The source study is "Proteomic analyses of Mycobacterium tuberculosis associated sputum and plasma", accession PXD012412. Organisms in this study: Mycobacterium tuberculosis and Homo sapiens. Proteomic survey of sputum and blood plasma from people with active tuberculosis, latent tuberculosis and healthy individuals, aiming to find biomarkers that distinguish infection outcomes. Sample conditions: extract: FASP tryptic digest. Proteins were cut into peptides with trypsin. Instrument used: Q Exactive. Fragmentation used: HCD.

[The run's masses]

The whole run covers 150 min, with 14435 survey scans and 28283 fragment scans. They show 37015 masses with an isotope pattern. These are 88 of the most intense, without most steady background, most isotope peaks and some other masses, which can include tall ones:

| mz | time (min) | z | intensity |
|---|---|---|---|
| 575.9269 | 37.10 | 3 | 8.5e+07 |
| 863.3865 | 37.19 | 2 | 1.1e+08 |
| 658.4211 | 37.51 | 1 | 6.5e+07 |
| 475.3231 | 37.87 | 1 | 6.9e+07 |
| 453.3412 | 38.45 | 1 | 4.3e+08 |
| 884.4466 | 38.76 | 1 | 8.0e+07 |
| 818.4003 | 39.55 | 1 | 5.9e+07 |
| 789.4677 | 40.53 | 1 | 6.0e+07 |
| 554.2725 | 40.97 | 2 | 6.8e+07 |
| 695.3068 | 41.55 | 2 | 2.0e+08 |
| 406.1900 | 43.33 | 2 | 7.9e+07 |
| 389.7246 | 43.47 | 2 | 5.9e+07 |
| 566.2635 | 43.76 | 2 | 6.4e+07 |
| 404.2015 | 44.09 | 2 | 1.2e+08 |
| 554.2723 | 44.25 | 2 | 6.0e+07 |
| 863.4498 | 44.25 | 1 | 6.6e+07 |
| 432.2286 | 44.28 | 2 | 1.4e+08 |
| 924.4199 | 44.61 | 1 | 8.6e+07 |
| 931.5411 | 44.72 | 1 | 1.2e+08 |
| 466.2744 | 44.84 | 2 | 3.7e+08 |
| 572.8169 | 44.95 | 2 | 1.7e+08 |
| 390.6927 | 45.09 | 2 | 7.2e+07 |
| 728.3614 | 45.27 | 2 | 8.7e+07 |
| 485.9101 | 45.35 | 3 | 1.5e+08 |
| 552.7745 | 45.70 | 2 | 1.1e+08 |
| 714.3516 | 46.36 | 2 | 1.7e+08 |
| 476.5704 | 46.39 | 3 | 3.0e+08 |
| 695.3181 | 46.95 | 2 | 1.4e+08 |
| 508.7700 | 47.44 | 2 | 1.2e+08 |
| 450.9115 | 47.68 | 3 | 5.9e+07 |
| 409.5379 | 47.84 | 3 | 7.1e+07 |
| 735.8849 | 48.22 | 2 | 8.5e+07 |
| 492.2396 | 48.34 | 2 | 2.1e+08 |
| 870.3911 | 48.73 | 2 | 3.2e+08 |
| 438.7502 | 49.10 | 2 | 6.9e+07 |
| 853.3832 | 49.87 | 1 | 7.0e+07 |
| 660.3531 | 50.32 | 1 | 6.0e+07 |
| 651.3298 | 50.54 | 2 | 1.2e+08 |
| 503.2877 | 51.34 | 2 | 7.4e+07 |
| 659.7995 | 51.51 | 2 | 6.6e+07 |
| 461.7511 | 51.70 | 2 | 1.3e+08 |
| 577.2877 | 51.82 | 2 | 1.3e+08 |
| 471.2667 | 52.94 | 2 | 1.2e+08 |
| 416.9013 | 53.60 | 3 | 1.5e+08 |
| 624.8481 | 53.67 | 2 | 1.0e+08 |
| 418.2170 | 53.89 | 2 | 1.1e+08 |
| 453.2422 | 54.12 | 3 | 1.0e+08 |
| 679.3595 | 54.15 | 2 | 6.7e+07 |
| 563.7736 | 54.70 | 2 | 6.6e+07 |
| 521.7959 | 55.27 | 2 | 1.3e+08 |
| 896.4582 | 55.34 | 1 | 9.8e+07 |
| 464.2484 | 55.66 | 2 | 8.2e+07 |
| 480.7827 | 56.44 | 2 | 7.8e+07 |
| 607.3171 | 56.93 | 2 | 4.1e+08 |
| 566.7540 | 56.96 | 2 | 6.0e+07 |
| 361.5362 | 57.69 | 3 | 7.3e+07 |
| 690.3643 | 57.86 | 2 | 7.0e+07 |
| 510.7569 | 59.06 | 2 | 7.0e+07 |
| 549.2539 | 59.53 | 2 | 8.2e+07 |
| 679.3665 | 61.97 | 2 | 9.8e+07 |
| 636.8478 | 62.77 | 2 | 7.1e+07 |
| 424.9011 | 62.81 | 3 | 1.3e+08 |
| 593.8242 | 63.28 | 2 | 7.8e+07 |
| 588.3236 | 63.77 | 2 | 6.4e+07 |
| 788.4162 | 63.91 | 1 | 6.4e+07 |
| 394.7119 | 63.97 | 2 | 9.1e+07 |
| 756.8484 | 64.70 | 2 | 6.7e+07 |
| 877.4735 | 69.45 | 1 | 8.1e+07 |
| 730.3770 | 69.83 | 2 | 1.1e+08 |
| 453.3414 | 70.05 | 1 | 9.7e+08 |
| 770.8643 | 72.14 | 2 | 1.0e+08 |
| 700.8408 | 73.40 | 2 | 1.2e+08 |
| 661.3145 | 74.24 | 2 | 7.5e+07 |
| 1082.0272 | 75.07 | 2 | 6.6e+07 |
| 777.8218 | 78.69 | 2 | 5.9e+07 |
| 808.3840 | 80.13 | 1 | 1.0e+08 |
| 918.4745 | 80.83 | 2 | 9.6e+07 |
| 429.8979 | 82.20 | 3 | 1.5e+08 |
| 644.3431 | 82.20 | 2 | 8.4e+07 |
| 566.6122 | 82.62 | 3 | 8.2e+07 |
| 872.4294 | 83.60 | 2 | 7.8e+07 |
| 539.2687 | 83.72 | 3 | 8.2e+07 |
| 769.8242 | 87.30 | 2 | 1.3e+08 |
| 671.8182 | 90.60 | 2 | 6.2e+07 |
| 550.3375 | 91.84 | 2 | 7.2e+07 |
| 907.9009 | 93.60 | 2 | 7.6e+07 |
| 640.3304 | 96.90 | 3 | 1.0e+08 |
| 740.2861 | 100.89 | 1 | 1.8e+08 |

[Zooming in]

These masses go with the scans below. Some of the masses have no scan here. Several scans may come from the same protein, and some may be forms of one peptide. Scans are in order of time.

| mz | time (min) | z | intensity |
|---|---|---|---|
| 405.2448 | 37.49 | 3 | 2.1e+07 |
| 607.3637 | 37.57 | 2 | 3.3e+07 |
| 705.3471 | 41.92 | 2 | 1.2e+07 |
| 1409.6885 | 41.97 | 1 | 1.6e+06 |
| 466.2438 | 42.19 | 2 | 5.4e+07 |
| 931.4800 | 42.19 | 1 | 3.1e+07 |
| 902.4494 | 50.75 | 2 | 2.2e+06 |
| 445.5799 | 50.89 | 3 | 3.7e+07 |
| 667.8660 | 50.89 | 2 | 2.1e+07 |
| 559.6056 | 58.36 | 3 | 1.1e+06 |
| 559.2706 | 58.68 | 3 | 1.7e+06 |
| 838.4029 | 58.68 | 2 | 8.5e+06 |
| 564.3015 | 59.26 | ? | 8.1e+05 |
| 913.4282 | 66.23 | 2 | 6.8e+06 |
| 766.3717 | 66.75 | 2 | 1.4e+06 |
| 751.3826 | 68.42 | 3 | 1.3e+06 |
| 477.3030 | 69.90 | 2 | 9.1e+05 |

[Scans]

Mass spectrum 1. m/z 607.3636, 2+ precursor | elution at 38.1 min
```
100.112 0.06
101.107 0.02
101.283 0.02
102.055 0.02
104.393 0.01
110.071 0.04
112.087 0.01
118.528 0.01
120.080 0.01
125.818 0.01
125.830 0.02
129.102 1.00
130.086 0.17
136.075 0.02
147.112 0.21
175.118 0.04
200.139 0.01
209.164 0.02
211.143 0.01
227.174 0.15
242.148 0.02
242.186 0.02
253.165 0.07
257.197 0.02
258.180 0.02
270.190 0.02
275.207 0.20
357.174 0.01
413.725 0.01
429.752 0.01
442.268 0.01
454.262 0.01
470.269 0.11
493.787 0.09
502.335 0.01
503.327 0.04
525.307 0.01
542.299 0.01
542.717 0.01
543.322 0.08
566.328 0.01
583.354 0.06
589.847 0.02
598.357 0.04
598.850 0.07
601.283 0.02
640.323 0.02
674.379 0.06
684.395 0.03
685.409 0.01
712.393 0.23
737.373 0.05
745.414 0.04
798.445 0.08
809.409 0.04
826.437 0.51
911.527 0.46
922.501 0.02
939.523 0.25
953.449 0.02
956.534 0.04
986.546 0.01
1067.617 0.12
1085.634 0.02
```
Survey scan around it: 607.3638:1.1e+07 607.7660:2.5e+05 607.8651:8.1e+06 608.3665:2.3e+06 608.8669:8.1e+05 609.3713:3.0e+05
Marked peaks: 147.112 is y1 | 275.207 is y2 | 502.335 is y4 | 270.190 is b2 | 470.269 is b4 | 583.354 is b5 | 712.393 is b6 | 826.437 is b7 | 413.725 is b7++ | 939.523 is b8 | 1067.617 is b9 | 129.102 is y1-H2O | 130.086 is y1-NH3 | 257.197 is y2-H2O | 258.180 is y2-NH3 | 253.165 is b2-NH3 | 566.328 is b5-NH3 | 809.409 is b7-NH3 | 922.501 is b8-NH3 | 525.307 is b9-H2O++ | 798.445 is a7 | 911.527 is a8 | 598.357 is p-H2O++ | 598.850 is p-NH3++ | 242.186 is internal IK | 357.174 is internal IEN | 101.107 is imm(K) | 102.055 is imm(E) | 112.087 is imm(R-NH3)
Best candidate: LRAEIENIKK
Probability correct: 0.99
Source protein: Keratin, type II cytoskeletal 4 (KRT4, P19013) (or a close relative), a common contaminant

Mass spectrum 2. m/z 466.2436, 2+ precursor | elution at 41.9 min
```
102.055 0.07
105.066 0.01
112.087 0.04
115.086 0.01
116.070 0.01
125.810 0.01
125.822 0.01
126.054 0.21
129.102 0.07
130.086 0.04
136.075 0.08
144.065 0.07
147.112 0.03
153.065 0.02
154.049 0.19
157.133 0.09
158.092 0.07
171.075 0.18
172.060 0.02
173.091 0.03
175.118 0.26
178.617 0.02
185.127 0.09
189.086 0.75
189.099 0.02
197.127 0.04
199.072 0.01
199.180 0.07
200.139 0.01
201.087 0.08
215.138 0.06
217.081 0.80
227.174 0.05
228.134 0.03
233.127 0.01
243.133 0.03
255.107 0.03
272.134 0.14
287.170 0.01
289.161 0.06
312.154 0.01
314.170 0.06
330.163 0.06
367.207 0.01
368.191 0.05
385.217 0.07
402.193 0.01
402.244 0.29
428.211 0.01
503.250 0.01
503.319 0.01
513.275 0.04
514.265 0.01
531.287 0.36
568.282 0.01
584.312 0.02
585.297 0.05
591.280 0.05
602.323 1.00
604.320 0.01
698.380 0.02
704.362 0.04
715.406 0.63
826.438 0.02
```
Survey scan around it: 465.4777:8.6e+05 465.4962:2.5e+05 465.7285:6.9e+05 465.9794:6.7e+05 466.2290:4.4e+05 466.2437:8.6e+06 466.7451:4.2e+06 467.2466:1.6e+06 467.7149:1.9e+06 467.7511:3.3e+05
Marked peaks: 175.118 is y1 | 289.161 is y2 | 402.244 is y3 | 531.287 is y4 | 602.323 is y5 | 715.406 is y6 | 217.081 is b2 | 330.163 is b3 | 158.092 is y1-NH3 | 272.134 is y2-NH3 | 385.217 is y3-NH3 | 513.275 is y4-H2O | 584.312 is y5-H2O | 585.297 is y5-NH3 | 698.380 is y6-NH3 | 826.438 is y7-H2O | 199.072 is b2-H2O | 312.154 is b3-H2O | 189.086 is a2 | 157.133 is internal IA-CO | 173.091 is internal AE-CO | 185.127 is internal IA | 200.139 is internal LN-CO | 201.087 is internal AE | 215.138 is internal EI-CO | 228.134 is internal LN | 243.133 is internal EI | 314.170 is internal EIA | 428.211 is internal AELN | 102.055 is imm(E) | 112.087 is imm(R-NH3)
Best candidate: SEIAELNR
Probability correct: 0.99
Source protein: Keratin, type II cytoskeletal 4 (KRT4, P19013) (or a close relative), a common contaminant

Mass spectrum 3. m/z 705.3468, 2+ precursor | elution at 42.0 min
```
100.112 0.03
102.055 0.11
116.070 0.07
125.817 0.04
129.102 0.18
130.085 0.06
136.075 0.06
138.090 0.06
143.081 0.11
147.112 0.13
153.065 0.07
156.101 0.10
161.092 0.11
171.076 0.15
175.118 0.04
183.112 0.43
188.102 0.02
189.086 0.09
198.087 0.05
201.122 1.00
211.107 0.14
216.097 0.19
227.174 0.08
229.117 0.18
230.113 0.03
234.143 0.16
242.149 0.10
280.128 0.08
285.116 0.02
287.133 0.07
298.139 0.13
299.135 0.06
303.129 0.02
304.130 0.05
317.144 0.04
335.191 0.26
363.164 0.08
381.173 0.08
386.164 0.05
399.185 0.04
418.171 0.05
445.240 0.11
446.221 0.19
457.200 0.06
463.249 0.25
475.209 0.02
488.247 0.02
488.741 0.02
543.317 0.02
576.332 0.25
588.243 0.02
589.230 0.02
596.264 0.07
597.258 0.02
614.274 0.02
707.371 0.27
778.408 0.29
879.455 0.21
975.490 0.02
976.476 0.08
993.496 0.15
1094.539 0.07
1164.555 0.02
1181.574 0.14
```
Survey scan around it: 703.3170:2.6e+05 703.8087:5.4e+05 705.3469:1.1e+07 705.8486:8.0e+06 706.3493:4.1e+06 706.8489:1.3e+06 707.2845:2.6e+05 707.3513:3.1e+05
Marked peaks: 147.112 is y1 | 234.143 is y2 | 335.191 is y3 | 463.249 is y4 | 576.332 is y5 | 707.371 is y6 | 778.408 is y7 | 879.455 is y8 | 993.496 is y9 | 1094.539 is y10 | 1181.574 is y11 | 229.117 is b2 | 129.102 is y1-H2O | 130.085 is y1-NH3 | 445.240 is y4-H2O | 446.221 is y4-NH3 | 975.490 is y9-H2O | 976.476 is y9-NH3 | 488.247 is y9-H2O++ | 488.741 is y9-NH3++ | 1164.555 is y11-NH3 | 211.107 is b2-H2O | 298.139 is b3-H2O | 399.185 is b4-H2O | 614.274 is b6-H2O | 102.055 is a1 | 201.122 is a2 | 161.092 is internal ST-CO | 171.076 is internal ST-H2O | 188.102 is internal TN-CO | 189.086 is internal ST | 198.087 is internal TN-H2O | 216.097 is internal TN | 230.113 is internal QT | 242.149 is internal IQ | 285.116 is internal STN-H2O | 287.133 is internal NTA | 299.135 is internal TNT-H2O | 303.129 is internal STN | 304.130 is internal TAM | 317.144 is internal TNT | 418.171 is internal NTAM
Best candidate: EVSTNTAMIQTSK
Probability correct: 0.99
Source protein: Keratin, type I cytoskeletal 13 (KRT13, P13646) (or a close relative), a common contaminant

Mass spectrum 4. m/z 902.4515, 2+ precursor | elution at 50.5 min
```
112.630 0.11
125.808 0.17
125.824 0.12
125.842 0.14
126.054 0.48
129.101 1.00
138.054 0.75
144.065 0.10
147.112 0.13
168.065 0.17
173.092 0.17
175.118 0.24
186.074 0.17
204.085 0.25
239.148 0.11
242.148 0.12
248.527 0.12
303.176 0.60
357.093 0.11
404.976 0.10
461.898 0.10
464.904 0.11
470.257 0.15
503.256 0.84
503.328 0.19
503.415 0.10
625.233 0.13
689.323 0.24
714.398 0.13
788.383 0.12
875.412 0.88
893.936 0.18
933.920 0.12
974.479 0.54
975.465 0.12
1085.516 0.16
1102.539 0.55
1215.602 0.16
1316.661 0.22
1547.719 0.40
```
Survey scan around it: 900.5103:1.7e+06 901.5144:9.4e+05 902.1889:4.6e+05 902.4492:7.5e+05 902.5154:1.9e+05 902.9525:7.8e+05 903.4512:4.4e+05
Marked peaks: 175.118 is y1 | 303.176 is y2 | 503.256 is y4 | 689.323 is y6 | 788.383 is y7 | 875.412 is y8 | 974.479 is y9 | 1102.539 is y10 | 1215.602 is y11 | 1316.661 is y12 | 1547.719 is y14 | 1085.516 is y10-NH3 | 239.148 is b2-H2O | 893.936 is p-NH3++ | 242.148 is internal LQ
Best candidate: KQCQTLQVSVADAEQR
Probability correct: 0.99
Source protein: Keratin, type II cytoskeletal 4 (KRT4, P19013) (or a close relative), a common contaminant

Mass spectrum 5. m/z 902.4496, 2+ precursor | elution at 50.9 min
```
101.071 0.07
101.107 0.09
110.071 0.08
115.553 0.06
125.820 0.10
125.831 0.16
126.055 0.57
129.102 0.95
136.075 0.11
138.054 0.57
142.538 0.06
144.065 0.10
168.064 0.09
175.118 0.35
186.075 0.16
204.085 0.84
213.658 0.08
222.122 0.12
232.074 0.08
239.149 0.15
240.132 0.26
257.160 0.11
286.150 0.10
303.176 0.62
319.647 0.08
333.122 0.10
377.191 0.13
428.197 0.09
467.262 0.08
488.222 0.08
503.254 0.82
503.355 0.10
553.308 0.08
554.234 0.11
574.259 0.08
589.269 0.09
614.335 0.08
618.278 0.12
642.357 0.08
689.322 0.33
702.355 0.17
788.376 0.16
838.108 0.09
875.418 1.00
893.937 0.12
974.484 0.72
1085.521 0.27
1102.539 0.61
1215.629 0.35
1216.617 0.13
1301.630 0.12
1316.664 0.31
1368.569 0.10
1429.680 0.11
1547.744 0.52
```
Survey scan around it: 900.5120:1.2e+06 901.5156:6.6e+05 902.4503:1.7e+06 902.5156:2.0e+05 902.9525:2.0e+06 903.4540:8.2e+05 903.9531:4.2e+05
The same precursor as scan 4 and at about the same time. The peaks in common include scan 4's y6, y7, y8, y9, y10, y11, y12 and y14.
Marked peaks: 175.118 is y1 | 303.176 is y2 | 503.254 is y4 | 618.278 is y5 | 689.322 is y6 | 788.376 is y7 | 875.418 is y8 | 974.484 is y9 | 1102.539 is y10 | 1215.629 is y11 | 1316.664 is y12 | 1547.744 is y14 | 257.160 is b2 | 488.222 is b4 | 589.269 is b5 | 702.355 is b6 | 1301.630 is b12 | 286.150 is y2-NH3 | 1085.521 is y10-NH3 | 239.149 is b2-H2O | 240.132 is b2-NH3 | 101.107 is a1 | 893.937 is p-NH3++ | 232.074 is internal QC | 333.122 is internal CQT | 101.071 is imm(Q)
Best candidate: KQCQTLQVSVADAEQR
Probability correct: 0.99
Source protein: Keratin, type II cytoskeletal 4 (KRT4, P19013) (or a close relative), a common contaminant

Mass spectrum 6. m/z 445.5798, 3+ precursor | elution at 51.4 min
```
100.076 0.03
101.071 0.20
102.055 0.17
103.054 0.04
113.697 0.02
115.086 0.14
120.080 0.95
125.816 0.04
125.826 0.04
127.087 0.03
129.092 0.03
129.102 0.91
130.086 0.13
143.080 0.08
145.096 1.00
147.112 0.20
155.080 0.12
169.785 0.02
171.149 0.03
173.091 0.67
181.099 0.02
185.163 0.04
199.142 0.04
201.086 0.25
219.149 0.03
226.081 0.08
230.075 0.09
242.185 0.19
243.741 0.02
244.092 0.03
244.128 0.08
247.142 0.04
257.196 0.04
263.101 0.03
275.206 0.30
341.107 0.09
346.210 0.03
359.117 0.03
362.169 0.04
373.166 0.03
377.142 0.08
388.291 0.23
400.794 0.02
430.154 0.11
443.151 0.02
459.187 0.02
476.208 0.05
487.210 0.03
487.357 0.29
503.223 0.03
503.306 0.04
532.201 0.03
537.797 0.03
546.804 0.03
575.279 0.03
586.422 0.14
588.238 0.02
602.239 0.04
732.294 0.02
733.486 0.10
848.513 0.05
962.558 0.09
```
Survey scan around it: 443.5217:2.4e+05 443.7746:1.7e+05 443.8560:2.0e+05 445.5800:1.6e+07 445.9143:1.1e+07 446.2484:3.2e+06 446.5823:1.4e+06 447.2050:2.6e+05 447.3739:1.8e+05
Marked peaks: 147.112 is y1 | 275.206 is y2 | 388.291 is y3 | 487.357 is y4 | 586.422 is y5 | 733.486 is y6 | 848.513 is y7 | 962.558 is y8 | 173.091 is b2 | 244.128 is b3 | 373.166 is b4 | 487.210 is b5 | 602.239 is b6 | 129.102 is y1-H2O | 130.086 is y1-NH3 | 257.196 is y2-H2O | 537.797 is y9-NH3++ | 155.080 is b2-H2O | 732.294 is b7-NH3 | 145.096 is a2 | 115.086 is internal AA-CO | 143.080 is internal AA | 171.149 is internal VV-CO | 199.142 is internal VV | 201.086 is internal AE | 219.149 is internal FV-CO | 226.081 is internal EN-H2O | 230.075 is internal ND | 242.185 is internal LK | 244.092 is internal EN | 247.142 is internal FV | 263.101 is internal DF | 341.107 is internal END-H2O | 346.210 is internal FVV | 359.117 is internal END | 362.169 is internal DFV | 377.142 is internal NDF | 430.154 is internal AEND | 476.208 is internal NDFV | 102.055 is imm(E) | 120.080 is imm(F)
Best candidate: TAAENDFVVLKK
Probability correct: 0.99
Source protein: Keratin, type II cytoskeletal 4 (KRT4, P19013) (or a close relative), a common contaminant

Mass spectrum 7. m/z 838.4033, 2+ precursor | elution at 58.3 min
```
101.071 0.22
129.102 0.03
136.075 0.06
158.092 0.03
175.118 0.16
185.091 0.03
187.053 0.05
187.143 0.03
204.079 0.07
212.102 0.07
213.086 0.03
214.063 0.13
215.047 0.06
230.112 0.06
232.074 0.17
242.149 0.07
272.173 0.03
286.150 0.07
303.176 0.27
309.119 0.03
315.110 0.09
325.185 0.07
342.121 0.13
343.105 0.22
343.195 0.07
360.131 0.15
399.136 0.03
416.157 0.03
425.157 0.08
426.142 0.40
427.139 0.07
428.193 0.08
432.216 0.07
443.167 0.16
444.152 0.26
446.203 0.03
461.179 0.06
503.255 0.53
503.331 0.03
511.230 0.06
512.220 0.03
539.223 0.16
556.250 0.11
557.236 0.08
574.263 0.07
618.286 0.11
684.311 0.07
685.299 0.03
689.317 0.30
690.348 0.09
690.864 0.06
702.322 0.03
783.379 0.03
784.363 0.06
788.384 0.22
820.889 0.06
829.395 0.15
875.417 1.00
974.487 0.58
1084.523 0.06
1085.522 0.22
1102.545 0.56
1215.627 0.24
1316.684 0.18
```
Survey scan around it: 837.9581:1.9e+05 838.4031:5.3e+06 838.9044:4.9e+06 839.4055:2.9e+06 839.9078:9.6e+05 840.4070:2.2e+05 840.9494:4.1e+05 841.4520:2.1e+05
Relative to scan 5, the neutral mass is about 128.09 Da lighter. The peaks in common include scan 5's y5, y6, y7, y8, y9, y10, y11 and y12. Shifted by that mass: that scan's b4 to 360.131 (b3 here), b5 to 461.179 (b4 here), b6 to 574.263 (b5 here).
Marked peaks: 175.118 is y1 | 303.176 is y2 | 432.216 is y3 | 503.255 is y4 | 618.286 is y5 | 689.317 is y6 | 788.384 is y7 | 875.417 is y8 | 974.487 is y9 | 1102.545 is y10 | 1215.627 is y11 | 1316.684 is y12 | 232.074 is b2 | 360.131 is b3 | 461.179 is b4 | 574.263 is b5 | 702.322 is b6 | 158.092 is y1-NH3 | 286.150 is y2-NH3 | 1084.523 is y10-H2O | 1085.522 is y10-NH3 | 214.063 is b2-H2O | 215.047 is b2-NH3 | 342.121 is b3-H2O | 343.105 is b3-NH3 | 443.167 is b4-H2O | 444.152 is b4-NH3 | 556.250 is b5-H2O | 557.236 is b5-NH3 | 684.311 is b6-H2O | 685.299 is b6-NH3 | 783.379 is b7-H2O | 784.363 is b7-NH3 | 101.071 is a1 | 204.079 is a2 | 829.395 is p-H2O++ | 212.102 is internal QT-H2O | 230.112 is internal QT | 242.149 is internal LQ | 325.185 is internal QTL-H2O | 343.195 is internal QTL | 446.203 is internal CQTL
Best candidate: QCQTLQVSVADAEQR
Probability correct: 0.99
Source protein: Keratin, type II cytoskeletal 4 (KRT4, P19013) (or a close relative), a common contaminant

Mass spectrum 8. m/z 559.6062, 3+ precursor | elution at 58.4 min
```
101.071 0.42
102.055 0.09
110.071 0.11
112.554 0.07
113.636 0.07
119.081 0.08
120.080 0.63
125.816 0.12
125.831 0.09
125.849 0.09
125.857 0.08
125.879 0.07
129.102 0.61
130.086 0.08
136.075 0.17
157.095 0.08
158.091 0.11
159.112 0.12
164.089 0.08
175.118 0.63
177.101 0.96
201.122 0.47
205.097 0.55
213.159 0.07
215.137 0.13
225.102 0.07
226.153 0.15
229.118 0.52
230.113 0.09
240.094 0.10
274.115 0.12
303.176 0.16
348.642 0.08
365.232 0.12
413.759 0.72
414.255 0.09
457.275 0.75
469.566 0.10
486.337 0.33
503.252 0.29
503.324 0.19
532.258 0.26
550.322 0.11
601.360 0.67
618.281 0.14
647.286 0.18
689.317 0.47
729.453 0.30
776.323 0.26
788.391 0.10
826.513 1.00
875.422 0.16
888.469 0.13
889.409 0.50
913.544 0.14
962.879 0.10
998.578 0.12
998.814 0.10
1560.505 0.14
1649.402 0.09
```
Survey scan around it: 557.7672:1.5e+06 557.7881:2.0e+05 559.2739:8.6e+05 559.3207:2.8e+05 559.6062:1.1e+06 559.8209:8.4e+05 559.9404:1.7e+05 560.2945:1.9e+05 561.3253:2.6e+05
Marked peaks: 175.118 is y1 | 303.176 is y2 | 503.252 is y4 | 618.281 is y5 | 689.317 is y6 | 788.391 is y7 | 875.422 is y8 | 158.091 is y1-NH3 | 101.071 is a1 | 102.055 is imm(E)
Best candidate: QCQTLQVSVADAEQR via the M+1 peak
Probability correct: 0.99
Source protein: Keratin, type II cytoskeletal 4 (KRT4, P19013) (or a close relative), a common contaminant

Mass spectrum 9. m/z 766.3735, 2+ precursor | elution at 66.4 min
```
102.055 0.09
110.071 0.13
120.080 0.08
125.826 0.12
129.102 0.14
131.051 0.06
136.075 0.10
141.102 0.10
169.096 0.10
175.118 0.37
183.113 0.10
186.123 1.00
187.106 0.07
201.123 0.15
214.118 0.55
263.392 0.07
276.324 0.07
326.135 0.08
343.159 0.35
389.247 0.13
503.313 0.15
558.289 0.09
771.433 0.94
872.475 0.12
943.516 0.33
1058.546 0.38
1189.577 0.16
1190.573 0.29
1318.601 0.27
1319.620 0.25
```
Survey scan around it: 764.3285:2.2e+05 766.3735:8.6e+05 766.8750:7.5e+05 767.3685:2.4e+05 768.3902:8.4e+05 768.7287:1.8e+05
Marked peaks: 175.118 is y1 | 389.247 is y3 | 771.433 is y7 | 872.475 is y8 | 943.516 is y9 | 1058.546 is y10 | 1189.577 is y11 | 214.118 is b2 | 343.159 is b3 | 326.135 is b3-NH3 | 186.123 is a2 | 102.055 is imm(E)
Best candidate: NVEMDATPGIDLTR
Probability correct: 0.99
Source protein: Keratin, type I cytoskeletal 13 (KRT13, P13646) (or a close relative), a common contaminant

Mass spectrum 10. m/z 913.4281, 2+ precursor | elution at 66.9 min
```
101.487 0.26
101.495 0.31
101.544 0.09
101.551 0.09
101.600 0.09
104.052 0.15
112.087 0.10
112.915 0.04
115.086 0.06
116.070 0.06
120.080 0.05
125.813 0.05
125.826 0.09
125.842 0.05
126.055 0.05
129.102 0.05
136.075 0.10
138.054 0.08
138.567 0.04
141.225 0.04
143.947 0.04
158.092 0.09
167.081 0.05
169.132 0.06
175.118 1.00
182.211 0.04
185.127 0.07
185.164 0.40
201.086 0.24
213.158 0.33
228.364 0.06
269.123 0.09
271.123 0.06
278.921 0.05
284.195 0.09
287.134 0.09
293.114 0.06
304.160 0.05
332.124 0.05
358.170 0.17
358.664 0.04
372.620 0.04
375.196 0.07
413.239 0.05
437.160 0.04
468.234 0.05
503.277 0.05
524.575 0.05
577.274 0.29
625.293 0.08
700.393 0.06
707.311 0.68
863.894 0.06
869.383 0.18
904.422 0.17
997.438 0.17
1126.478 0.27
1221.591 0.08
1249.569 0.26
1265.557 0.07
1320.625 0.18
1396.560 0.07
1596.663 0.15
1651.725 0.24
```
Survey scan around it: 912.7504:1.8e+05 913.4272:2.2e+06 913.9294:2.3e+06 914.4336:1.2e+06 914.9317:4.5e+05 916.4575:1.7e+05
Marked peaks: 175.118 is y1 | 304.160 is y2 | 375.196 is y3 | 577.274 is y5 | 869.383 is y7 | 997.438 is y8 | 1126.478 is y9 | 707.311 is y11++ | 863.894 is y14++ | 213.158 is b2 | 284.195 is b3 | 413.239 is b4 | 1249.569 is b10 | 625.293 is b10++ | 1320.625 is b11 | 1651.725 is b14 | 158.092 is y1-NH3 | 287.134 is y2-NH3 | 358.170 is y3-NH3 | 1265.557 is y10-NH3 | 1596.663 is y13-NH3 | 185.164 is a2 | 1221.591 is a10 | 904.422 is p-H2O++ | 185.127 is internal LA | 201.086 is internal AE | 293.114 is internal YE | 332.124 is internal AEM | 104.052 is imm(M) | 112.087 is imm(R-NH3) | 136.075 is imm(Y)
Best candidate: VLAEMREQYEAMAER
Probability correct: 0.99
Source protein: Keratin, type I cytoskeletal 13 (KRT13, P13646) (or a close relative), a common contaminant

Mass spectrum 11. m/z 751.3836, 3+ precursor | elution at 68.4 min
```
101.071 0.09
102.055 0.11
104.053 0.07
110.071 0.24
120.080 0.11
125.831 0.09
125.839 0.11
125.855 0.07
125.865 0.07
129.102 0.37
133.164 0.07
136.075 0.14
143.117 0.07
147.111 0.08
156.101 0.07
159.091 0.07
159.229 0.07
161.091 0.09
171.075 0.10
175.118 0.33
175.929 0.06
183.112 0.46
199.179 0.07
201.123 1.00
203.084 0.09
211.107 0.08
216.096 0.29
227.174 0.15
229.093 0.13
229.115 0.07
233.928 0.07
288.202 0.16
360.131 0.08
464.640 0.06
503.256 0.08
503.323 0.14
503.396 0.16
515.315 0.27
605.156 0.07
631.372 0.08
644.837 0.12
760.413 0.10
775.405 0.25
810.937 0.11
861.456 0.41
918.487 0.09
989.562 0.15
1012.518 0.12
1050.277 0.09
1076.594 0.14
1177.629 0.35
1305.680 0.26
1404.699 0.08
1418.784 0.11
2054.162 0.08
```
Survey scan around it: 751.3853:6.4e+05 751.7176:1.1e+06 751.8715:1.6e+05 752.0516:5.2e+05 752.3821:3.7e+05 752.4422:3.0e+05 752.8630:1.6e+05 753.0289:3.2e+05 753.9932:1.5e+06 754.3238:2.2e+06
Compared with scan 3, this peptide measures about 842.45 Da heavier. The peaks in common include scan 3's b2. Shifted by that mass: scan 3's y1 to 989.562 (y8 here), y2 to 1076.594 (y9 here), y3 to 1177.629 (y10 here), y4 to 1305.680 (y11 here), y5 to 1418.784 (y12 here).
Marked peaks: 175.118 is y1 | 288.202 is y2 | 631.372 is y5 | 760.413 is y6 | 861.456 is y7 | 989.562 is y8 | 1076.594 is y9 | 1177.629 is y10 | 1305.680 is y11 | 1418.784 is y12 | 775.405 is y13++ | 810.937 is y14++ | 918.487 is y16++ | 1012.518 is y18++ | 229.115 is b2 | 644.837 is y11-NH3++ | 211.107 is b2-H2O | 102.055 is a1 | 201.123 is a2 | 203.084 is internal AM | 216.096 is internal TN | 101.071 is imm(Q) | 104.053 is imm(M)
Best candidate: EVSTNTAMIQTSKTEITELR
Probability correct: 0.99
Source protein: Keratin, type I cytoskeletal 13 (KRT13, P13646) (or a close relative), a common contaminant

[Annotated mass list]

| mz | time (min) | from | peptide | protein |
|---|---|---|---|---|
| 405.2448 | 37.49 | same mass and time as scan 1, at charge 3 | LRAEIENIKK | KRT4 (or a close relative), a contaminant |
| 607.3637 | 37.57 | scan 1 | LRAEIENIKK | KRT4 (or a close relative), a contaminant |
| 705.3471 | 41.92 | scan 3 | EVSTNTAMIQTSK | KRT13 (or a close relative), a contaminant |
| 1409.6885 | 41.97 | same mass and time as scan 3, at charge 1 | EVSTNTAMIQTSK | KRT13 (or a close relative), a contaminant |
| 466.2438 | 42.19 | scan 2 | SEIAELNR | KRT4 (or a close relative), a contaminant |
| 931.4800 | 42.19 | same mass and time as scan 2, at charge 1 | SEIAELNR | KRT4 (or a close relative), a contaminant |
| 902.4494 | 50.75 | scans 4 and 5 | KQCQTLQVSVADAEQR | KRT4 (or a close relative), a contaminant |
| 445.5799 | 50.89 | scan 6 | TAAENDFVVLKK | KRT4 (or a close relative), a contaminant |
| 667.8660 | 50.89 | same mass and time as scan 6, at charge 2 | TAAENDFVVLKK | KRT4 (or a close relative), a contaminant |
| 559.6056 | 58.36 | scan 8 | QCQTLQVSVADAEQR via the M+1 peak | KRT4 (or a close relative), a contaminant |
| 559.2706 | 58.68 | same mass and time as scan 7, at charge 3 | QCQTLQVSVADAEQR | KRT4 (or a close relative), a contaminant |
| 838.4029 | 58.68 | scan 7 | QCQTLQVSVADAEQR | KRT4 (or a close relative), a contaminant |
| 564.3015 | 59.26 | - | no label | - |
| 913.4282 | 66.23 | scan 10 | VLAEMREQYEAMAER | KRT13 (or a close relative), a contaminant |
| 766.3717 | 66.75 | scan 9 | NVEMDATPGIDLTR | KRT13 (or a close relative), a contaminant |
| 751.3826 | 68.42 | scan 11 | EVSTNTAMIQTSKTEITELR | KRT13 (or a close relative), a contaminant |
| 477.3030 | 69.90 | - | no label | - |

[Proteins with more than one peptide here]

- Scans 1, 2, 4, 5, 6, 7 and 8: 5 peptides of Keratin, type II cytoskeletal 4 (KRT4, P19013), a common contaminant. These scans cover residues 235-246, 353-360 and 365-389 of its 520 residues.
- Scans 3, 9, 10 and 11: 4 peptides of Keratin, type I cytoskeletal 13 (KRT13, P13646), a common contaminant. These scans cover residues 259-287 and 306-325 of its 458 residues.